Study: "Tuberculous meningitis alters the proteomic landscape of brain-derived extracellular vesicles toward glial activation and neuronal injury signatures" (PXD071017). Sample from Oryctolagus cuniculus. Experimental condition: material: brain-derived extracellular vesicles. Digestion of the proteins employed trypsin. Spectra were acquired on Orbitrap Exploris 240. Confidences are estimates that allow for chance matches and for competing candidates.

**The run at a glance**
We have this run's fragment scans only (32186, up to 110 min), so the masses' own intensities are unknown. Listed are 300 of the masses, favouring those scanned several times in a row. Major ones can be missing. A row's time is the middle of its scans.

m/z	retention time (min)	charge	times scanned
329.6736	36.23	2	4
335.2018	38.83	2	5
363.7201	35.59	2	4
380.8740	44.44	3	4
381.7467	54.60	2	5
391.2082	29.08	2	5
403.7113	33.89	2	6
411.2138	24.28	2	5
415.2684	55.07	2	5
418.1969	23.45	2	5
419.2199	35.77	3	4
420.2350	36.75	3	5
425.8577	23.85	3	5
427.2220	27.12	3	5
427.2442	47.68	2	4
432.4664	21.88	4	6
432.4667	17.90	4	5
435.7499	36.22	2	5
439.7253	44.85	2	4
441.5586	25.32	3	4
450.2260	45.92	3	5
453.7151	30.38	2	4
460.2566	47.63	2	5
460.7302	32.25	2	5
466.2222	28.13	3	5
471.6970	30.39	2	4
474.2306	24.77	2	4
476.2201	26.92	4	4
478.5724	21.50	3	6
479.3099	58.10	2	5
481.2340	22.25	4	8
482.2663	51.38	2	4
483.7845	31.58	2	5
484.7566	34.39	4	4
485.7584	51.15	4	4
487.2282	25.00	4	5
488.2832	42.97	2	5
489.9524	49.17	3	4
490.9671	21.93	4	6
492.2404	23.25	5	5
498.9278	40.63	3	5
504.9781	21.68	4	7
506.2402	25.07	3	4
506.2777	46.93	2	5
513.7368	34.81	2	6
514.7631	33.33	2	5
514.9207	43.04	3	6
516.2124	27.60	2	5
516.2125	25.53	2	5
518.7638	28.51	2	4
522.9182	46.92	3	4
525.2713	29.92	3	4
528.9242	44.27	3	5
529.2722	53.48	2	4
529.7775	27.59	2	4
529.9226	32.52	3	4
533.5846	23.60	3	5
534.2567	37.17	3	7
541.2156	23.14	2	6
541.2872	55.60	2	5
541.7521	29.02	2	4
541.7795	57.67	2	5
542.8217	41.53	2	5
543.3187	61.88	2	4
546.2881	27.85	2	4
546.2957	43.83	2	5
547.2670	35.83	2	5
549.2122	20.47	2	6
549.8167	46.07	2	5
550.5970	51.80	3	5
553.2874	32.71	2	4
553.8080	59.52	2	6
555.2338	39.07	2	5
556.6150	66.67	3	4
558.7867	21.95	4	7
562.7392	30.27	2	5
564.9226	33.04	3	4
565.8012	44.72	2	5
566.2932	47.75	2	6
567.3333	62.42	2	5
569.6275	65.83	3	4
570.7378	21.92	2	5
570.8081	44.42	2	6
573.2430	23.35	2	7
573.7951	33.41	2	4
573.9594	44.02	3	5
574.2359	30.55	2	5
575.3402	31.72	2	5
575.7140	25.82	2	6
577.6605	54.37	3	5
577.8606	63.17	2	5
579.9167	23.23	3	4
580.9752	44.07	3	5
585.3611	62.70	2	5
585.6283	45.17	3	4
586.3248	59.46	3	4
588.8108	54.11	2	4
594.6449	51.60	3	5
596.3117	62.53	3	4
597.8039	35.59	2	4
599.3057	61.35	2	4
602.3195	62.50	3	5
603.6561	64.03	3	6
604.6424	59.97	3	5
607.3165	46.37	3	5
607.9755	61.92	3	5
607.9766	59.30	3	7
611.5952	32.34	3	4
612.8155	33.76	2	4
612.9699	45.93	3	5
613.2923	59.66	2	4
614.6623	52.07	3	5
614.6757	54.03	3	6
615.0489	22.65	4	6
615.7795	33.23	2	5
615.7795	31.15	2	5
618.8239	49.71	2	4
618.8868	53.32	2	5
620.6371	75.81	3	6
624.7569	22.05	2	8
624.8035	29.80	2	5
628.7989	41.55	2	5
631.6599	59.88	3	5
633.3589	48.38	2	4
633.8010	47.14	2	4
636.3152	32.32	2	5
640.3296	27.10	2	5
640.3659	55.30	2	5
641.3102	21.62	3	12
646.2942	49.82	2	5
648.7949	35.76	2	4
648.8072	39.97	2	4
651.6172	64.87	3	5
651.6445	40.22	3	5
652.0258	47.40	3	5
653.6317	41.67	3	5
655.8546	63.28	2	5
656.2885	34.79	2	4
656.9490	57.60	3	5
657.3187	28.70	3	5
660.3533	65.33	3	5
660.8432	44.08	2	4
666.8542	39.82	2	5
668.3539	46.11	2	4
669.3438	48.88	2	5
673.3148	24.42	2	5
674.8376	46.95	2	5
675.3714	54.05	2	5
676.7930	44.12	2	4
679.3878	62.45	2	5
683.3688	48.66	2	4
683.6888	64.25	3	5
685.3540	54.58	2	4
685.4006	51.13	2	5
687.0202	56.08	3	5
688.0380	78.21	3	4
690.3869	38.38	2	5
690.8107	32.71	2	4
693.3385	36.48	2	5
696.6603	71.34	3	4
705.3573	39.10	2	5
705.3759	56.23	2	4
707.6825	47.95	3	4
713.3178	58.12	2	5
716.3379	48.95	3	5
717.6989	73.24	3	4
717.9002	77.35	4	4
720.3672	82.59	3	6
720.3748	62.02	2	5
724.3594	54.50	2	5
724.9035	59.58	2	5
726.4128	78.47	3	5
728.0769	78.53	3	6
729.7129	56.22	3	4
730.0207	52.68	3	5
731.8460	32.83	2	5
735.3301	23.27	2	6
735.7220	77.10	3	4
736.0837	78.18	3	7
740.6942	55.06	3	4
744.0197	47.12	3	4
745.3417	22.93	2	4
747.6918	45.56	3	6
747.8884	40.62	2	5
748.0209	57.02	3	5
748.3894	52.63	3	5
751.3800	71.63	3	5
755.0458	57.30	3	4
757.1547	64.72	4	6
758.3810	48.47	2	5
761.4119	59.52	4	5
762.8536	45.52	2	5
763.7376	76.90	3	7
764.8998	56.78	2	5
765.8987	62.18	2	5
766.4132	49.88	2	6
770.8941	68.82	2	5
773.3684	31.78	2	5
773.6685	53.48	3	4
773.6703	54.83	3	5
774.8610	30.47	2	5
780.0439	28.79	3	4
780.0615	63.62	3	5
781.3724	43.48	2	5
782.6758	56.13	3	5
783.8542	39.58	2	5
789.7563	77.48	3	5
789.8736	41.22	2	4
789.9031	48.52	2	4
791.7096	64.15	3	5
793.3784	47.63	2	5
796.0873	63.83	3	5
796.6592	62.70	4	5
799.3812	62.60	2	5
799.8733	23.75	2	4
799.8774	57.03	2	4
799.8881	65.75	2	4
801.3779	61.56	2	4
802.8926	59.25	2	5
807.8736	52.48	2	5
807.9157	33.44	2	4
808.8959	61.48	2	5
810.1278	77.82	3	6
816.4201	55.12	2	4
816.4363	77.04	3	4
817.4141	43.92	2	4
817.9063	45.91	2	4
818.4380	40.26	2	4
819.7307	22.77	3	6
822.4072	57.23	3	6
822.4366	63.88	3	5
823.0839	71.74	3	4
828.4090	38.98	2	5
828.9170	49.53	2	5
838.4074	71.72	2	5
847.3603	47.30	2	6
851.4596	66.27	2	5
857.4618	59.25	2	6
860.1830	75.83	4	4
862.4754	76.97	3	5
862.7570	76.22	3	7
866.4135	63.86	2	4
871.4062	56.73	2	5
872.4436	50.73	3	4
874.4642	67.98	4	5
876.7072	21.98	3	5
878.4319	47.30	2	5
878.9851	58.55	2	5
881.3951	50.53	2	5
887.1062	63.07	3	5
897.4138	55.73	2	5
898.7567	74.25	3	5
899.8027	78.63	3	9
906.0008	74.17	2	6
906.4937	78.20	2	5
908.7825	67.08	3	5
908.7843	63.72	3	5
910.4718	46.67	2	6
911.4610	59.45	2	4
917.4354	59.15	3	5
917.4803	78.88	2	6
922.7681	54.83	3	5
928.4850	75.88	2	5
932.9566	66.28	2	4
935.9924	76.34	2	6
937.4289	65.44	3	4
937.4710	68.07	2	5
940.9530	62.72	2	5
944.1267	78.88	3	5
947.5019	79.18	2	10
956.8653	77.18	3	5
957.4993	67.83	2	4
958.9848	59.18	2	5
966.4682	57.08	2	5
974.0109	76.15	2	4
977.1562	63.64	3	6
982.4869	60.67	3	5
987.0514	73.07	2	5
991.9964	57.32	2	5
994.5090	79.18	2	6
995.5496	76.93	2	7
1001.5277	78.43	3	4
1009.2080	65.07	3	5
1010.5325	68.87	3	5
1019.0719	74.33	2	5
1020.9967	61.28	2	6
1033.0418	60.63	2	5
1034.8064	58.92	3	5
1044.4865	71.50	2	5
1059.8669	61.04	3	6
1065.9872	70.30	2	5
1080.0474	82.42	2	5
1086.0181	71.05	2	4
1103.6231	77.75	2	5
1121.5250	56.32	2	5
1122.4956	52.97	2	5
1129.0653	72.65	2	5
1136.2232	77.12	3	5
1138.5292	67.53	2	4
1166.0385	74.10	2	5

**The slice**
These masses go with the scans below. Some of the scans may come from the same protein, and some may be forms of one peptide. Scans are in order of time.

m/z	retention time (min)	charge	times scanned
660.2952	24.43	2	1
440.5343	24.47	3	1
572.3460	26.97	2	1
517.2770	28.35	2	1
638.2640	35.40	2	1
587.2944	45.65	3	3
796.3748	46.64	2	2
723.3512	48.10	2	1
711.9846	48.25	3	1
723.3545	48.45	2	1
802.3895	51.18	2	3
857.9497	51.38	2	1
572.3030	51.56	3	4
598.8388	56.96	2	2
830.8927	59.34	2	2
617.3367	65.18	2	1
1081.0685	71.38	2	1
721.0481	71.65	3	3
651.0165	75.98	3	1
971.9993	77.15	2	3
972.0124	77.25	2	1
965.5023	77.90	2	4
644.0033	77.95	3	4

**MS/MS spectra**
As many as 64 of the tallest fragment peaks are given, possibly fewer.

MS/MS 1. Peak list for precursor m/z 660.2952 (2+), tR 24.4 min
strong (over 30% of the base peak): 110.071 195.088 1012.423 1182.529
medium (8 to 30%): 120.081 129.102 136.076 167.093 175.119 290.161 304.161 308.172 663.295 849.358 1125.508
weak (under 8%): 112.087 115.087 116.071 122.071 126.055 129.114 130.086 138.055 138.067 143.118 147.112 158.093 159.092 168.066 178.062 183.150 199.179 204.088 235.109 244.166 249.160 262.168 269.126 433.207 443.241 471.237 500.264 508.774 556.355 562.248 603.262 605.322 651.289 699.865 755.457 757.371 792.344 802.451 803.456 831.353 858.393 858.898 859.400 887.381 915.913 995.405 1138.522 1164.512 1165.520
Sequence: HGLYGETEEER, high
What each peak is: 110.071 -> Imm-H, 112.087 -> Imm-R-NH3, 129.114 -> Imm-R, 136.076 -> Imm-Y, 158.093 -> y1-NH3, 167.093 -> a2, 175.119 -> y1, 195.088 -> b2, 290.161 -> b3-H2O, 304.161 -> y2, 308.172 -> b3, 433.207 -> y3, 443.241 -> a4, 471.237 -> b4, 562.248 -> y4, 651.289 -> parent-H2O++, 663.295 -> y5, 792.344 -> y6, 831.353 -> y7-H2O, 849.358 -> y7, 995.405 -> y8-NH3, 1012.423 -> y8, 1125.508 -> y9, 1164.512 -> y10-H2O, 1165.520 -> y10-H2O iso1, 1182.529 -> y10

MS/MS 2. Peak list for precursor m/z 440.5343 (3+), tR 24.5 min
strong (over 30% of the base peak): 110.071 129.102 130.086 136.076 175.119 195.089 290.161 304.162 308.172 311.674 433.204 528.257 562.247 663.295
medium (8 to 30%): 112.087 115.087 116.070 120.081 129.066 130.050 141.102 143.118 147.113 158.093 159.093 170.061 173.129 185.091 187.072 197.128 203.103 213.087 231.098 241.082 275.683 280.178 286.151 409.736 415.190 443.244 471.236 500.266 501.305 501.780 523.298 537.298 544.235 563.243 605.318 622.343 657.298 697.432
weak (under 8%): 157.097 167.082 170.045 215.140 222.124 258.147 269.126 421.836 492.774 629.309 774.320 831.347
The same neutral mass as scan 1, at another charge and at about the same time. The peaks in common include scan 1's b2, b3, b4, y1, y2, y3, y4 and y5.
Sequence: HGLYGETEEER, high
What each peak is: 110.071 -> Imm-H, 112.087 -> Imm-R-NH3, 136.076 -> Imm-Y, 158.093 -> y1-NH3, 175.119 -> y1, 187.072 -> internal-GE, 195.089 -> b2, 203.103 -> internal-ET-CO, 213.087 -> internal-ET-H2O, 231.098 -> internal-ET, 280.178 -> a3, 286.151 -> y2-H2O, 290.161 -> b3-H2O, 304.162 -> y2, 308.172 -> b3, 415.190 -> y3-H2O, 433.204 -> y3, 471.236 -> b4, 528.257 -> b5, 544.235 -> y4-H2O, 562.247 -> y4, 629.309 -> a6, 657.298 -> b6, 663.295 -> y5, 774.320 -> y6-H2O, 831.347 -> y7-H2O

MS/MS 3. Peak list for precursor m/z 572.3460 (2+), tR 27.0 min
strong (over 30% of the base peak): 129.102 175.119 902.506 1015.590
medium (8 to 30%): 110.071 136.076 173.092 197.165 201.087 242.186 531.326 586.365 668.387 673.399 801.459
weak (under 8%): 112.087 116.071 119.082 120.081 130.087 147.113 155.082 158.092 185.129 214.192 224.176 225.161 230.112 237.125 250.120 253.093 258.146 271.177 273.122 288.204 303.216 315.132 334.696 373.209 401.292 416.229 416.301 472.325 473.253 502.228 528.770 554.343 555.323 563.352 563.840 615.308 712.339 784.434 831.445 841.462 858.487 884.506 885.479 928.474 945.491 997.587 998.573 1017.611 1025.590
Sequence: KLTQSNAILR, low; or KITQSNAILR, low
What each peak is, assuming the first: 112.087 -> Imm-R-NH3, 158.092 -> y1-NH3, 175.119 -> y1, 185.129 -> internal-AI, 214.192 -> a2, 224.176 -> b2-H2O, 225.161 -> b2-NH3, 230.112 -> internal-TQ, 242.186 -> b2, 271.177 -> y2-NH3, 273.122 -> internal-SNA, 288.204 -> y2, 401.292 -> y3, 472.325 -> y4, 586.365 -> y5, 673.399 -> y6, 784.434 -> y7-NH3, 801.459 -> y7, 885.479 -> y8-NH3, 902.506 -> y8, 997.587 -> y9-H2O, 1015.590 -> y9

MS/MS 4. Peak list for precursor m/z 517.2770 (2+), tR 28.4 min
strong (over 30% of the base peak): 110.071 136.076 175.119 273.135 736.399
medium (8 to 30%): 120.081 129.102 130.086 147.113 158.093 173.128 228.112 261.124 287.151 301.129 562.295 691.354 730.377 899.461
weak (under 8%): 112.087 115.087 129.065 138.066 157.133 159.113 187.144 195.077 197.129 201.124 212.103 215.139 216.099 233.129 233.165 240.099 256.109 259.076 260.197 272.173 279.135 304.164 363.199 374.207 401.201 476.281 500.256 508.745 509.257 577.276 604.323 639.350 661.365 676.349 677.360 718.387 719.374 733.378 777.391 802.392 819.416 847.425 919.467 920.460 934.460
Sequence: LTQSNAIMR, fairly high
What each peak is: 112.087 -> Imm-R-NH3, 158.093 -> y1-NH3, 175.119 -> y1, 187.144 -> a2, 197.129 -> b2-H2O, 215.139 -> b2, 401.201 -> y7-H2O++, 604.323 -> y5, 691.354 -> y6, 802.392 -> y7-NH3, 819.416 -> y7, 920.460 -> y8

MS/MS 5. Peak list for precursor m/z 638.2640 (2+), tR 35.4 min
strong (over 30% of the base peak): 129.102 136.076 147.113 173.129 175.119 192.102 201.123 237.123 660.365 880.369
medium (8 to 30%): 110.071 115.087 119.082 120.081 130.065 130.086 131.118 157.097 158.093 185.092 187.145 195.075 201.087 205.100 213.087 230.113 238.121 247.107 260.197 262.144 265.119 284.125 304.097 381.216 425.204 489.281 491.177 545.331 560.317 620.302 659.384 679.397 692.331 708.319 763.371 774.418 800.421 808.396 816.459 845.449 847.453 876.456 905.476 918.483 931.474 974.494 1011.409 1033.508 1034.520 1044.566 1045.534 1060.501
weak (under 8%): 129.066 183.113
Sequence: YTMGDAPDYDK, high
What each peak is: 129.102 -> y1-H2O, 130.086 -> y1-NH3, 136.076 -> Imm-Y, 147.113 -> y1, 237.123 -> a2, 247.107 -> b2-H2O, 262.144 -> y2, 265.119 -> b2, 284.125 -> internal-DAP, 304.097 -> internal-MGD, 425.204 -> y3, 491.177 -> internal-PDYD, 708.319 -> y6, 880.369 -> y8, 1011.409 -> y9
Apparently also in the isolation window: ETAEADVASLNR/2 at m/z 638.31, with 175.119 -> y1, 489.281 -> y4, 560.317 -> y5, 659.384 -> y6, 845.449 -> y8, 974.494 -> y9, 1045.534 -> y10

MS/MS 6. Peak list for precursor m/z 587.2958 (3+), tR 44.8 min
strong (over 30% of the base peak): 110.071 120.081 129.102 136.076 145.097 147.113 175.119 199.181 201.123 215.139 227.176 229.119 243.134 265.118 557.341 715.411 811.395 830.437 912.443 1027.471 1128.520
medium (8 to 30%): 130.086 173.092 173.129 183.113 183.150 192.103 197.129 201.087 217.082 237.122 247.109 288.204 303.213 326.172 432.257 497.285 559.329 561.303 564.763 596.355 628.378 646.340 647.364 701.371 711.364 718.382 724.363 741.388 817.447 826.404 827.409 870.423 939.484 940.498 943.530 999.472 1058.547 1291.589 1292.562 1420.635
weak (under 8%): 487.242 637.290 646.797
Sequence: LLLEYTDTSYEEKR, high
What each peak is: 136.076 -> Imm-Y, 175.119 -> y1, 199.181 -> a2, 215.139 -> internal-LE-CO, 217.082 -> internal-TD, 227.176 -> b2, 237.122 -> internal-YT-CO, 243.134 -> internal-LE, 247.109 -> internal-YT-H2O, 265.118 -> internal-YT, 303.213 -> y2, 432.257 -> y3, 561.303 -> y4, 564.763 -> y9++, 637.290 -> y10-H2O++, 724.363 -> y5, 811.395 -> y6, 830.437 -> b7-H2O, 912.443 -> y7, 1027.471 -> y8, 1128.520 -> y9, 1291.589 -> y10, 1420.635 -> y11
Apparently also in the isolation window: LDIDSAPITAR/2 at m/z 586.32, with 229.119 -> b2, 557.341 -> y5, 628.378 -> y6, 715.411 -> y7, 1058.547 -> y10

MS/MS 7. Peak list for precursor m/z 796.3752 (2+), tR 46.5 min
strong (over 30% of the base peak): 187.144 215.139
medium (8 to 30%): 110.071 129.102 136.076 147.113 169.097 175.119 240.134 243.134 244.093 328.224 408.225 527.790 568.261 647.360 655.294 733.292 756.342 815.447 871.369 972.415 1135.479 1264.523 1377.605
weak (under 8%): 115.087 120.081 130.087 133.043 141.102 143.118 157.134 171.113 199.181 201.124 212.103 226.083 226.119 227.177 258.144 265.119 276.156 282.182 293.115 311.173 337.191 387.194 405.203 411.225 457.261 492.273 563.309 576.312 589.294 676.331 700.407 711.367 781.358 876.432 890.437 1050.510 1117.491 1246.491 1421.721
Sequence: TLLEYTDTSYEEK, high
What each peak is: 129.102 -> y1-H2O, 130.087 -> y1-NH3, 136.076 -> Imm-Y, 147.113 -> y1, 187.144 -> a2, 199.181 -> internal-LL-CO, 215.139 -> b2, 227.177 -> internal-LL, 243.134 -> internal-LE, 258.144 -> y2-H2O, 265.119 -> internal-YT, 276.156 -> y2, 293.115 -> internal-EY, 328.224 -> b3, 405.203 -> y3, 568.261 -> y4, 655.294 -> y5, 756.342 -> y6, 871.369 -> y7, 972.415 -> y8, 1135.479 -> y9, 1264.523 -> y10, 1377.605 -> y11

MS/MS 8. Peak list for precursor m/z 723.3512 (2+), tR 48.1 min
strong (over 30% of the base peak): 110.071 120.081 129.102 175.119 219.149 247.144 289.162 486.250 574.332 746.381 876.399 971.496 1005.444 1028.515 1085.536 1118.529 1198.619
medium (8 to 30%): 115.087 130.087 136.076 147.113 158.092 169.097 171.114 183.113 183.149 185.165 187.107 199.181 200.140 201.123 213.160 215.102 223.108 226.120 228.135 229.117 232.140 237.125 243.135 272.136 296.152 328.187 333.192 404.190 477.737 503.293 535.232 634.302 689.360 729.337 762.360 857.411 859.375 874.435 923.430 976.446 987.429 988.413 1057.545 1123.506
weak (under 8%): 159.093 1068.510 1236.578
Sequence: VDILENQVMDNR, fairly high
What each peak is: 158.092 -> y1-NH3, 175.119 -> y1, 187.107 -> a2, 215.102 -> b2, 272.136 -> y2-NH3, 289.162 -> y2, 328.187 -> b3, 404.190 -> y3, 535.232 -> y4, 634.302 -> y5, 762.360 -> y6, 859.375 -> y7-NH3, 876.399 -> y7, 987.429 -> y8-H2O, 988.413 -> y8-NH3, 1005.444 -> y8, 1118.529 -> y9

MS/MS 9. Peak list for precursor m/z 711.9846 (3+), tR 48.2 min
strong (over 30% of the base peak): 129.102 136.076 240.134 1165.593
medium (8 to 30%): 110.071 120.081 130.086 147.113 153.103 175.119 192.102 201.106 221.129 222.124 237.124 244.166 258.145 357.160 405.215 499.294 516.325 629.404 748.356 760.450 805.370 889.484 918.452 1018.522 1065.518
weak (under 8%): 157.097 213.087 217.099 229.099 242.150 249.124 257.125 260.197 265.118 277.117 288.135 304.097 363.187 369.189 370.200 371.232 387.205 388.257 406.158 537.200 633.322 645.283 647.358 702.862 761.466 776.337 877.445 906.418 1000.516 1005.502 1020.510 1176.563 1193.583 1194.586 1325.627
Sequence: YTMGDAPDYDKSQWLSEK, fairly high
What each peak is: 129.102 -> y1-H2O, 130.086 -> y1-NH3, 136.076 -> Imm-Y, 147.113 -> y1, 237.124 -> a2, 258.145 -> y2-H2O, 265.118 -> b2, 363.187 -> y3, 748.356 -> y12++, 877.445 -> y7
Apparently also in the isolation window: EKFEEMIQQIK/2 at m/z 711.87, with 260.197 -> y2, 388.257 -> y3, 405.215 -> b3, 889.484 -> y7, 1018.522 -> y8, 1165.593 -> y9

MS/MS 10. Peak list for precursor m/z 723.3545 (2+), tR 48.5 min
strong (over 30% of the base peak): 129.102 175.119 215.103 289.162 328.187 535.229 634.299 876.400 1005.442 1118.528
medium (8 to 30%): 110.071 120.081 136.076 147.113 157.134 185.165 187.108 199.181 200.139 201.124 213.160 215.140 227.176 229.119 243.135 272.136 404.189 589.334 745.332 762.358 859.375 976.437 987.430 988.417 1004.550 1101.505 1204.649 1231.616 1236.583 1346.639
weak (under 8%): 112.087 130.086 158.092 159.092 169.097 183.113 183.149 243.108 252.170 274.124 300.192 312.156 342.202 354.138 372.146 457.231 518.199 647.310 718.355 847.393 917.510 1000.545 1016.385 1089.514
Same precursor as scan 8 and at about the same time. Recurring here: scan 8's y2, y3, y4, y5, y6, y7, y8 and y9.
Sequence: VDILENQVMDNR, high
What each peak is: 112.087 -> Imm-R-NH3, 158.092 -> y1-NH3, 175.119 -> y1, 187.108 -> a2, 199.181 -> internal-IL-CO, 201.124 -> internal-DI-CO, 215.103 -> b2, 215.140 -> internal-LE-CO, 227.176 -> internal-IL, 229.119 -> internal-DI, 243.108 -> internal-NQ, 243.135 -> internal-LE, 272.136 -> y2-NH3, 289.162 -> y2, 300.192 -> a3, 328.187 -> b3, 342.202 -> internal-DIL, 404.189 -> y3, 518.199 -> y4-NH3, 535.229 -> y4, 634.299 -> y5, 745.332 -> y6-NH3, 762.358 -> y6, 859.375 -> y7-NH3, 876.400 -> y7, 987.430 -> y8-H2O, 988.417 -> y8-NH3, 1005.442 -> y8, 1101.505 -> y9-NH3, 1118.528 -> y9, 1231.616 -> y10, 1346.639 -> y11

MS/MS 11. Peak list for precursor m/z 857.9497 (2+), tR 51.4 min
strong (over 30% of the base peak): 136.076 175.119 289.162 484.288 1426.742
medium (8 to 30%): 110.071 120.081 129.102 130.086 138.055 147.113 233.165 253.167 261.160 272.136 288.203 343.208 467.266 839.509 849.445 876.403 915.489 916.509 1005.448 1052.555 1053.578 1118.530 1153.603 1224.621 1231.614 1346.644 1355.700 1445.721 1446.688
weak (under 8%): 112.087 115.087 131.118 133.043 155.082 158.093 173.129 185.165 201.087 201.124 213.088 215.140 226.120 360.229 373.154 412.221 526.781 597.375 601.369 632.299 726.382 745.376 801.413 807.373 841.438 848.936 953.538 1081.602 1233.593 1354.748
Against scan 10, this peptide measures about 269.19 Da heavier. Recurring here: that scan's y1, y2, y7, y8, y9, y10 and y11. Shifted by that mass: that scan's b2 to 484.288 (b4 here), b3 to 597.375 (b5 here).
Sequence: IRVDILENQVMDNR, high
What each peak is: 112.087 -> Imm-R-NH3, 158.093 -> y1-NH3, 175.119 -> y1, 253.167 -> b2-NH3, 272.136 -> y2-NH3, 289.162 -> y2, 467.266 -> b4-NH3, 484.288 -> b4, 597.375 -> b5, 801.413 -> y13++, 839.509 -> b7, 848.936 -> parent-H2O++, 849.445 -> parent-NH3++, 876.403 -> y7, 953.538 -> b8, 1005.448 -> y8, 1081.602 -> b9, 1118.530 -> y9, 1231.614 -> y10, 1346.644 -> y11, 1426.742 -> b12, 1445.721 -> y12

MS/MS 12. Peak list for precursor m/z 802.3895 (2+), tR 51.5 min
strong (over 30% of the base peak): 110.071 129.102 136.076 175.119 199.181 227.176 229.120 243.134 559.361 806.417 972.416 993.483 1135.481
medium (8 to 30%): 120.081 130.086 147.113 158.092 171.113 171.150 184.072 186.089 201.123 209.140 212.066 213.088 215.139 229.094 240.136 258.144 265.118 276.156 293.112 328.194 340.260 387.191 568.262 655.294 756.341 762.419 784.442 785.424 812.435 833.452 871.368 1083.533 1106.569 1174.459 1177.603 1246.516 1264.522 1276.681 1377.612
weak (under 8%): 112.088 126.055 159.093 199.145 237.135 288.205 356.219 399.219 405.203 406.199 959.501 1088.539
Relative to scan 6, this peptide measures about 156.10 Da lighter. Shared peaks include scan 6's b2. Moved by the same mass: scan 6's y2 to 147.113 (y1 here), y3 to 276.156 (y2 here), y4 to 405.203 (y3 here), y5 to 568.262 (y4 here), y6 to 655.294 (y5 here).
Sequence: LLLEYTDTSYEEK, high
What each peak is: 129.102 -> y1-H2O, 130.086 -> y1-NH3, 136.076 -> Imm-Y, 147.113 -> y1, 199.181 -> a2, 215.139 -> internal-LE-CO, 227.176 -> b2, 243.134 -> internal-LE, 258.144 -> y2-H2O, 265.118 -> internal-YT, 276.156 -> y2, 293.112 -> internal-EY, 340.260 -> b3, 356.219 -> internal-LLE, 387.191 -> y3-H2O, 405.203 -> y3, 406.199 -> internal-LEY, 568.262 -> y4, 655.294 -> y5, 756.341 -> y6, 871.368 -> y7, 972.416 -> y8, 1135.481 -> y9, 1246.516 -> y10-H2O, 1264.522 -> y10, 1377.612 -> y11
Apparently also in the isolation window: VEVVALC(cam)AGSGSSVLR/2 at m/z 802.43, with 175.119 -> y1, 229.120 -> b2, 288.205 -> y2, 833.452 -> y9, 993.483 -> y10, 1106.569 -> y11, 1177.603 -> y12

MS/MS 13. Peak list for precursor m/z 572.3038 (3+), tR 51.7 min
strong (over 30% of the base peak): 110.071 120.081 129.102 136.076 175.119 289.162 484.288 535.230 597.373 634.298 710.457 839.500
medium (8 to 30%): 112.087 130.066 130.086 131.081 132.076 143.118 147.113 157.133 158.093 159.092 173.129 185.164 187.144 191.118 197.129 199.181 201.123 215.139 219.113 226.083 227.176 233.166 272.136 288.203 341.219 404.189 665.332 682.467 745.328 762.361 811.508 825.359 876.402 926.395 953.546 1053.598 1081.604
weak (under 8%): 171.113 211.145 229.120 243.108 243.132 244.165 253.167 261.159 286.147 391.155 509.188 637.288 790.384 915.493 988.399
The same neutral mass as scan 11, at another charge and at about the same time. Recurring here: scan 11's b4, b5, b7, b8, b9, y1, y2 and y7.
Sequence: IRVDILENQVMDNR, high
What each peak is: 112.087 -> Imm-R-NH3, 158.093 -> y1-NH3, 175.119 -> y1, 199.181 -> internal-IL-CO, 201.123 -> internal-DI-CO, 215.139 -> internal-LE-CO, 227.176 -> internal-IL, 229.120 -> internal-DI, 243.108 -> internal-NQ, 243.132 -> internal-LE, 253.167 -> b2-NH3, 272.136 -> y2-NH3, 289.162 -> y2, 404.189 -> y3, 484.288 -> b4, 535.230 -> y4, 597.373 -> b5, 634.298 -> y5, 710.457 -> b6, 745.328 -> y6-NH3, 762.361 -> y6, 811.508 -> a7, 839.500 -> b7, 876.402 -> y7, 953.546 -> b8, 1081.604 -> b9

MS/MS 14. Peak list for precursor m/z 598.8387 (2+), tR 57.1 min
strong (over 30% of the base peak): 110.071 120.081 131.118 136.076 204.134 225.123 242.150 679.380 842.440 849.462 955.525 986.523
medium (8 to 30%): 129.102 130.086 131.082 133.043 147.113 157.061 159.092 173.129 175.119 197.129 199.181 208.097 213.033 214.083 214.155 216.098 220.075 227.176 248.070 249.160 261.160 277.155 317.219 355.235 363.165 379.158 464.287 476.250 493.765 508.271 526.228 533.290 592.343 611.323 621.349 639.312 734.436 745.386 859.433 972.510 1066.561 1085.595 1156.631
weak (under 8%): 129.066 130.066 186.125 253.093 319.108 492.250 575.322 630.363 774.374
Sequence: LQLYSQFLGK, high
What each peak is: 120.081 -> Imm-F, 129.102 -> y1-H2O, 130.086 -> y1-NH3, 136.076 -> Imm-Y, 147.113 -> y1, 186.125 -> y2-H2O, 204.134 -> y2, 214.155 -> a2, 216.098 -> internal-SQ, 225.123 -> b2-NH3, 242.150 -> b2, 249.160 -> internal-LY-CO, 261.160 -> internal-FL, 277.155 -> internal-LY, 317.219 -> y3, 355.235 -> b3, 363.165 -> internal-SQF, 464.287 -> y4, 476.250 -> internal-SQFL, 526.228 -> internal-YSQF, 533.290 -> y9-H2O++, 575.322 -> y5-NH3, 592.343 -> y5, 679.380 -> y6, 842.440 -> y7, 955.525 -> y8, 1066.561 -> y9-NH3

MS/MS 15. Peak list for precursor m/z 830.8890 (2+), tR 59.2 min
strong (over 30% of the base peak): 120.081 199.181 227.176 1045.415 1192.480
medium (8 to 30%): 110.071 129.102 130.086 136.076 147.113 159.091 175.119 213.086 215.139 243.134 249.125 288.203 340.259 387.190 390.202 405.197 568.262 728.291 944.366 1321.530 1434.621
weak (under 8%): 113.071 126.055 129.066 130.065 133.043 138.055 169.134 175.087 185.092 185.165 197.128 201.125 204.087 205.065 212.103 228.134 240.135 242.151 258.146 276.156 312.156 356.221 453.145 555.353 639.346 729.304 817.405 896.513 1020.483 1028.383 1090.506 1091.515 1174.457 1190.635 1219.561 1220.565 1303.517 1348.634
Sequence: LLLEFTDTC(cam)YEEK, high
What each peak is: 120.081 -> Imm-F, 129.102 -> y1-H2O, 130.086 -> y1-NH3, 133.043 -> Imm-C(cam), 136.076 -> Imm-Y, 147.113 -> y1, 199.181 -> a2, 215.139 -> internal-LE-CO, 227.176 -> b2, 243.134 -> internal-LE, 249.125 -> internal-FT, 258.146 -> y2-H2O, 276.156 -> y2, 340.259 -> b3, 387.190 -> y3-H2O, 390.202 -> internal-LEF, 405.197 -> y3, 453.145 -> internal-C(cam)YE, 568.262 -> y4, 728.291 -> y5, 944.366 -> y7, 1028.383 -> y8-NH3, 1045.415 -> y8, 1192.480 -> y9, 1303.517 -> y10-H2O, 1321.530 -> y10, 1434.621 -> y11

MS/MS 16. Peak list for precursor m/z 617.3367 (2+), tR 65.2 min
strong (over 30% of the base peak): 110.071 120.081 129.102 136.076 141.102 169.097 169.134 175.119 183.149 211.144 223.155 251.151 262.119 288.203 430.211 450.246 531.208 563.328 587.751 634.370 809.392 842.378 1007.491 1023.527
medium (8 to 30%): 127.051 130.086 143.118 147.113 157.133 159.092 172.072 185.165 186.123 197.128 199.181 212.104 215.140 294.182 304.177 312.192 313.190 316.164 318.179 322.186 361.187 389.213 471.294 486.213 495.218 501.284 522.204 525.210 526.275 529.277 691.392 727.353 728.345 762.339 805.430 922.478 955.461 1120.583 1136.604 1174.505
Sequence: PLTLGYWDIR, high
What each peak is: 136.076 -> Imm-Y, 159.092 -> Imm-W, 175.119 -> y1, 183.149 -> a2, 211.144 -> b2, 288.203 -> y2, 294.182 -> b3-H2O, 312.192 -> b3, 809.392 -> y6, 922.478 -> y7, 1023.527 -> y8, 1136.604 -> y9

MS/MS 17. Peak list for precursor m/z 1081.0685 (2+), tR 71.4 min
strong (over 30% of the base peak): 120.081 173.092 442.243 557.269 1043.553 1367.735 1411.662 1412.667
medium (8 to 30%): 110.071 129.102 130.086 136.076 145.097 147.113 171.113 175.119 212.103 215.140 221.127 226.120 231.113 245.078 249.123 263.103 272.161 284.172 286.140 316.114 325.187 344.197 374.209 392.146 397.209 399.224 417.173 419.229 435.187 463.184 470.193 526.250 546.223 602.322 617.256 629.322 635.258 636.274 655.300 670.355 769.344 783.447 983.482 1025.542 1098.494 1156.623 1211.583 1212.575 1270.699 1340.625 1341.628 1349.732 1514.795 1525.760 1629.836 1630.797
Sequence: FTLGLDFPNLPYLIDGTHK, high
What each peak is: 110.071 -> Imm-H, 120.081 -> Imm-F, 129.102 -> y1-H2O, 130.086 -> y1-NH3, 136.076 -> Imm-Y, 147.113 -> y1, 171.113 -> internal-LG, 212.103 -> internal-PN, 215.140 -> internal-TL, 221.127 -> a2, 231.113 -> b2-H2O, 249.123 -> b2, 263.103 -> internal-DF, 272.161 -> internal-TLG, 284.172 -> y2, 286.140 -> internal-GLD, 325.187 -> internal-PNL, 344.197 -> b3-H2O, 374.209 -> internal-LPY, 399.224 -> internal-LGLD, 419.229 -> b4, 442.243 -> y4, 557.269 -> y5, 602.322 -> internal-PYLID, 629.322 -> b6-H2O, 670.355 -> y6, 783.447 -> y7, 1025.542 -> y9-H2O, 1043.553 -> y9, 1156.623 -> y10, 1270.699 -> y11, 1349.732 -> y12-H2O, 1367.735 -> y12, 1514.795 -> y13, 1629.836 -> y14
Apparently also in the isolation window: TAFDEAIAELDTLNEESYK/2 at m/z 1080.00, with 173.092 -> b2, 397.209 -> y3, 435.187 -> b4, 526.250 -> y4, 1098.494 -> y9, 1211.583 -> y10, 1340.625 -> y11, 1411.662 -> y12

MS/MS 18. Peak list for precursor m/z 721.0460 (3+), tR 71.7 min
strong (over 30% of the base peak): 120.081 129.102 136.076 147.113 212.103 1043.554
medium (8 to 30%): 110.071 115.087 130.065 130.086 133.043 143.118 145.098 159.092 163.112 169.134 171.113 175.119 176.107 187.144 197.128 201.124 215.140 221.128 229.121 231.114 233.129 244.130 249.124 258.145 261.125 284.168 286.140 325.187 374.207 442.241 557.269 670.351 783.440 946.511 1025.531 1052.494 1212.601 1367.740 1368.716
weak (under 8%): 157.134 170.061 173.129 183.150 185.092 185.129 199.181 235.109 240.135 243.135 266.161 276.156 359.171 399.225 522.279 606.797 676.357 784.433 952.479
The same neutral mass as scan 17, at another charge and at about the same time. Shared peaks include scan 17's y1, y2, y4, y5, y6, y7, y9 and y12.
Sequence: FTLGLDFPNLPYLIDGTHK, high
What each peak is: 110.071 -> Imm-H, 120.081 -> Imm-F, 129.102 -> y1-H2O, 130.086 -> y1-NH3, 136.076 -> Imm-Y, 143.118 -> internal-LG-CO, 147.113 -> y1, 171.113 -> internal-LG, 187.144 -> internal-TL-CO, 197.128 -> internal-TL-H2O, 201.124 -> internal-LD-CO, 212.103 -> internal-PN, 215.140 -> internal-TL, 221.128 -> a2, 229.121 -> internal-LD, 231.114 -> b2-H2O, 233.129 -> internal-PY-CO, 249.124 -> b2, 261.125 -> internal-PY, 266.161 -> y2-H2O, 284.168 -> y2, 286.140 -> internal-GLD, 325.187 -> internal-PNL, 359.171 -> internal-FPN, 374.207 -> internal-LPY, 399.225 -> internal-LGLD, 442.241 -> y4, 522.279 -> y9++, 557.269 -> y5, 670.351 -> y6, 783.440 -> y7, 946.511 -> y8, 1025.531 -> y9-H2O, 1043.554 -> y9, 1367.740 -> y12

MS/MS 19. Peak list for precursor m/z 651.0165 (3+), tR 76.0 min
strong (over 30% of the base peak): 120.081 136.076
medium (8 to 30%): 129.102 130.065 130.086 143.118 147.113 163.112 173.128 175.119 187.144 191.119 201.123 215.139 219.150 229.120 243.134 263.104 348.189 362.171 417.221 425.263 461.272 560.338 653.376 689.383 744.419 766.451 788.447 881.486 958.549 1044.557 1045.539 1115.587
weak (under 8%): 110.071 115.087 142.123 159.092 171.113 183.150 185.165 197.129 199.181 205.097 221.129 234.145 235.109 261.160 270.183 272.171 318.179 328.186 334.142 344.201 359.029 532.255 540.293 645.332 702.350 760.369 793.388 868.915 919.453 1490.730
Sequence: LTFVDFLAYDILDLHR, high
What each peak is: 110.071 -> Imm-H, 120.081 -> Imm-F, 136.076 -> Imm-Y, 175.119 -> y1, 187.144 -> a2, 197.129 -> b2-H2O, 201.123 -> internal-DI-CO, 215.139 -> b2, 229.120 -> internal-DI, 235.109 -> internal-AY, 261.160 -> internal-FL, 263.104 -> internal-DF, 344.201 -> b3-H2O, 362.171 -> internal-FVD, 425.263 -> y3, 461.272 -> b4, 540.293 -> y4, 653.376 -> y5, 766.451 -> y6, 881.486 -> y7, 1044.557 -> y8, 1115.587 -> y9
Apparently also in the isolation window: FGLVFDNVVGIVEVINSK/3 at m/z 650.36, with 147.113 -> y1, 205.097 -> b2, 234.145 -> y2, 348.189 -> y3, 560.338 -> y5, 689.383 -> y6, 793.388 -> b7

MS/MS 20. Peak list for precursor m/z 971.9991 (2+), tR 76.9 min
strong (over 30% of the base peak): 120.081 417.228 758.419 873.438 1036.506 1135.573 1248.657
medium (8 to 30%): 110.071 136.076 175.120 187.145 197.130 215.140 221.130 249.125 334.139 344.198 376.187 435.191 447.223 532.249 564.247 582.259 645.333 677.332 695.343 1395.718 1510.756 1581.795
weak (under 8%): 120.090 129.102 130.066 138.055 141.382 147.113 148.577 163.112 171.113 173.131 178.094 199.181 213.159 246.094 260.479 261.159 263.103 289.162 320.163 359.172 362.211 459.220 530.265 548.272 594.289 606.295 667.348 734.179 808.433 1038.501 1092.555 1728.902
Sequence: ITFADFLVYN(deam)ILDQNR, high
What each peak is: 120.081 -> Imm-F, 136.076 -> Imm-Y, 175.120 -> y1, 187.145 -> a2, 197.130 -> b2-H2O, 213.159 -> internal-LV, 215.140 -> b2, 221.130 -> internal-TF-CO, 249.125 -> internal-TF, 261.159 -> internal-FL, 263.103 -> internal-DF, 289.162 -> y2, 320.163 -> internal-TFA, 334.139 -> internal-FAD, 344.198 -> b3-H2O, 362.211 -> b3, 376.187 -> internal-DFL, 417.228 -> y3, 435.191 -> internal-TFAD, 447.223 -> internal-ADFL, 530.265 -> b5-H2O, 532.249 -> y4, 548.272 -> b5, 645.333 -> y5, 667.348 -> a6, 677.332 -> b6-H2O, 695.343 -> b6, 758.419 -> y6, 808.433 -> b7, 873.438 -> y7, 1036.506 -> y8, 1135.573 -> y9, 1248.657 -> y10, 1395.718 -> y11, 1510.756 -> y12, 1581.795 -> y13

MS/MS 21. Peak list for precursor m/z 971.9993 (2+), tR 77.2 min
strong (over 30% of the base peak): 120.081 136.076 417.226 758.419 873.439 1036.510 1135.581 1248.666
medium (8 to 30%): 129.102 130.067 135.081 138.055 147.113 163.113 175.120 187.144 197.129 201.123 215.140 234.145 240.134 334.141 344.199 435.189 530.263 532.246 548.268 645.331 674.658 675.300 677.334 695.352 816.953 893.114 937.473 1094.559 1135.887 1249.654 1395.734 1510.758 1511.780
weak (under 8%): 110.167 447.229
The same precursor as scan 20 and at about the same time. Shared peaks include that scan's y5, y6, y7, y8, y9, y10, y11 and y12.
Sequence: ITFADFLVYN(deam)ILDQNR, high
What each peak is: 120.081 -> Imm-F, 136.076 -> Imm-Y, 175.120 -> y1, 187.144 -> a2, 197.129 -> b2-H2O, 215.140 -> b2, 334.141 -> internal-FAD, 344.199 -> b3-H2O, 417.226 -> y3, 435.189 -> internal-TFAD, 530.263 -> b5-H2O, 532.246 -> y4, 548.268 -> b5, 645.331 -> y5, 677.334 -> b6-H2O, 695.352 -> b6, 758.419 -> y6, 873.439 -> y7, 1036.510 -> y8, 1135.581 -> y9, 1248.666 -> y10, 1395.734 -> y11, 1510.758 -> y12

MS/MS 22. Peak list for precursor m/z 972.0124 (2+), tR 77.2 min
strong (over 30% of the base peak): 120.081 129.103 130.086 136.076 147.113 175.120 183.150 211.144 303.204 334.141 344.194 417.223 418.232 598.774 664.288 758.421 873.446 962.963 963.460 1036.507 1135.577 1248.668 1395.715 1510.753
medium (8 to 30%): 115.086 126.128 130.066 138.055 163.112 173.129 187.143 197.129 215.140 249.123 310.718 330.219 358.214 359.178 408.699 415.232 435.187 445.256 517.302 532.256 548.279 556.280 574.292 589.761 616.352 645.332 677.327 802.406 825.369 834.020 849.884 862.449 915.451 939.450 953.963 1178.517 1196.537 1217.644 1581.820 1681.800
Same precursor as scan 21 and at about the same time. The peaks in common include that scan's y5, y6, y7, y8, y9, y10, y11 and y12.
Sequence: ITFADFLVYN(deam)ILDQNR, fairly high
What each peak is: 120.081 -> Imm-F, 136.076 -> Imm-Y, 175.120 -> y1, 187.143 -> a2, 197.129 -> b2-H2O, 215.140 -> b2, 249.123 -> internal-TF, 334.141 -> internal-FAD, 344.194 -> b3-H2O, 415.232 -> b4-H2O, 417.223 -> y3, 435.187 -> internal-TFAD, 532.256 -> y4, 548.279 -> b5, 645.332 -> y5, 677.327 -> b6-H2O, 758.421 -> y6, 873.446 -> y7, 915.451 -> y15++, 1036.507 -> y8, 1135.577 -> y9, 1248.668 -> y10, 1395.715 -> y11, 1510.753 -> y12, 1581.820 -> y13

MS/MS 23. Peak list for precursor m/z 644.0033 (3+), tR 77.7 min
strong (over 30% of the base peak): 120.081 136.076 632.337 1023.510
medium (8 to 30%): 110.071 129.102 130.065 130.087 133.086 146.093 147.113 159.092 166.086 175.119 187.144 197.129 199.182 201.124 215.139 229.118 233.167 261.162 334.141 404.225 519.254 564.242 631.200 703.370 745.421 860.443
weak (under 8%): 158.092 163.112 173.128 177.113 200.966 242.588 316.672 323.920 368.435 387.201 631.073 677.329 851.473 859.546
Sequence: ITFADFLVYDILDQTR, high
What each peak is: 120.081 -> Imm-F, 136.076 -> Imm-Y, 158.092 -> y1-NH3, 175.119 -> y1, 187.144 -> a2, 197.129 -> b2-H2O, 201.124 -> internal-DI-CO, 215.139 -> b2, 229.118 -> internal-DI, 233.167 -> internal-FL-CO, 261.162 -> internal-FL, 316.672 -> y5++, 334.141 -> internal-FAD, 387.201 -> y3-NH3, 404.225 -> y3, 519.254 -> y4, 632.337 -> y5, 677.329 -> b6-H2O, 745.421 -> y6, 860.443 -> y7, 1023.510 -> y8

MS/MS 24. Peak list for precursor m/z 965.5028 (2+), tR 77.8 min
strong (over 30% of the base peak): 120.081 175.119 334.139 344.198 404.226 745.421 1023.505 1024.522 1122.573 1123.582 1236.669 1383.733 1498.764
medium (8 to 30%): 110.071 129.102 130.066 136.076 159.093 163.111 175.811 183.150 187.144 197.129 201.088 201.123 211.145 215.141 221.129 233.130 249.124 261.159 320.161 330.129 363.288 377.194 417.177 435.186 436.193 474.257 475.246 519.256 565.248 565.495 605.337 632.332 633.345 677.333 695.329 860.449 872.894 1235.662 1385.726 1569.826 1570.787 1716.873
Same neutral mass as scan 23, in a different charge state and at about the same time. Recurring here: scan 23's b2, y1, y3, y4, y5, y6, y7 and y8.
Sequence: ITFADFLVYDILDQTR, high
What each peak is: 120.081 -> Imm-F, 136.076 -> Imm-Y, 175.119 -> y1, 187.144 -> a2, 197.129 -> b2-H2O, 215.141 -> b2, 221.129 -> internal-TF-CO, 249.124 -> internal-TF, 261.159 -> internal-FL, 320.161 -> internal-TFA, 334.139 -> internal-FAD, 344.198 -> b3-H2O, 404.226 -> y3, 435.186 -> internal-TFAD, 519.256 -> y4, 632.332 -> y5, 677.333 -> b6-H2O, 695.329 -> b6, 745.421 -> y6, 860.449 -> y7, 1023.505 -> y8, 1122.573 -> y9, 1235.662 -> y10

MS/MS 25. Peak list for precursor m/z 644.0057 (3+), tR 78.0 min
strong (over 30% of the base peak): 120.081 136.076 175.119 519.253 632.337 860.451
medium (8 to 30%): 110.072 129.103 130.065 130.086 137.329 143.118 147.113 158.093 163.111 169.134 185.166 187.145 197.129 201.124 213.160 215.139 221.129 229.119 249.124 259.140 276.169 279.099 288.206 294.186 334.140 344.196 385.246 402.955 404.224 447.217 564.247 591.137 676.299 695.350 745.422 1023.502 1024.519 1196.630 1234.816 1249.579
The same neutral mass as scan 24, at another charge and at about the same time. The peaks in common include scan 24's b2, y1, y3, y4, y5, y6, y7 and y8.
Sequence: ITFADFLVYDILDQTR, high
What each peak is: 120.081 -> Imm-F, 136.076 -> Imm-Y, 158.093 -> y1-NH3, 175.119 -> y1, 185.166 -> internal-LV-CO, 187.145 -> a2, 197.129 -> b2-H2O, 201.124 -> internal-DI-CO, 213.160 -> internal-LV, 215.139 -> b2, 221.129 -> internal-TF-CO, 229.119 -> internal-DI, 249.124 -> internal-TF, 259.140 -> y2-NH3, 276.169 -> y2, 279.099 -> internal-YD, 334.140 -> internal-FAD, 344.196 -> b3-H2O, 404.224 -> y3, 519.253 -> y4, 632.337 -> y5, 695.350 -> b6, 745.422 -> y6, 860.451 -> y7, 1023.502 -> y8

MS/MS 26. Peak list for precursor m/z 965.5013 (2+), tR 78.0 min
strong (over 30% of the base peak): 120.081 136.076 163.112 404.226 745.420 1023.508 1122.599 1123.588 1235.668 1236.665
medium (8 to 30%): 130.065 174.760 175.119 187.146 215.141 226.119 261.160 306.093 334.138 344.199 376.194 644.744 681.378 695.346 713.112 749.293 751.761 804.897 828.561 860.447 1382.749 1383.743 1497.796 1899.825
Same neutral mass as scan 23, at another charge and at about the same time. Shared peaks include scan 23's b2, y1, y3, y6, y7 and y8.
Sequence: ITFADFLVYDILDQTR, high
What each peak is: 120.081 -> Imm-F, 136.076 -> Imm-Y, 175.119 -> y1, 187.146 -> a2, 215.141 -> b2, 261.160 -> internal-FL, 334.138 -> internal-FAD, 344.199 -> b3-H2O, 404.226 -> y3, 695.346 -> b6, 745.420 -> y6, 860.447 -> y7, 1023.508 -> y8, 1122.599 -> y9, 1235.668 -> y10, 1236.665 -> y10 iso1, 1382.749 -> y11, 1383.743 -> y11 iso1

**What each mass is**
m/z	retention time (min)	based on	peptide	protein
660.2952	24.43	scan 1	HGLYGETEEER	GSTM3
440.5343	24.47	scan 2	HGLYGETEEER	GSTM3
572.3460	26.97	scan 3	KLTQSNAILR (I or L uncertain)	GSTM3
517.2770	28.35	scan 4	LTQSNAIMR	a variant or close relative of GSTM3
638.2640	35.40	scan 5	YTMGDAPDYDK	GSTM3
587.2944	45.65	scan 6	LLLEYTDTSYEEKR	GSTM3
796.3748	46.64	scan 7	TLLEYTDTSYEEK	a variant or close relative of GSTM3
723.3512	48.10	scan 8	VDILENQVMDNR	GSTM3
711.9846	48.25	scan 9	YTMGDAPDYDKSQWLSEK	GSTM3
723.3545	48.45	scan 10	VDILENQVMDNR	GSTM3
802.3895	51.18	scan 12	LLLEYTDTSYEEK	GSTM3
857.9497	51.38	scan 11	IRVDILENQVMDNR	GSTM3
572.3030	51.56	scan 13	IRVDILENQVMDNR	GSTM3
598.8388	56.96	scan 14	LQLYSQFLGK	GSTM3
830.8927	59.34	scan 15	LLLEFTDTC(cam)YEEK	a variant or close relative of GSTM3
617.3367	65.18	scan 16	PLTLGYWDIR	a variant or close relative of GSTM3
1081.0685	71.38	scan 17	FTLGLDFPNLPYLIDGTHK	GSTM3
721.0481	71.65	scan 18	FTLGLDFPNLPYLIDGTHK	GSTM3
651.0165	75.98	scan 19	LTFVDFLAYDILDLHR	a variant or close relative of GSTM3
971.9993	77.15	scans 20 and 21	ITFADFLVYN(deam)ILDQNR	a variant or close relative of GSTM3
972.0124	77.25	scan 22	ITFADFLVYN(deam)ILDQNR	a variant or close relative of GSTM3
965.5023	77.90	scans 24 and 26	ITFADFLVYDILDQTR	GSTM3
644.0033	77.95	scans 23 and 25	ITFADFLVYDILDQTR	GSTM3

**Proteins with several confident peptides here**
- Scans 1, 2, 3, 4, 5, 6, 7, 8, 9, 10, 11, 12, 13, 14, 15, 16, 17, 18, 19, 20, 21, 22, 23, 24, 25 and 26: 17 peptides of Glutathione S-transferase (GSTM3, G1T0R9) or of its close relatives.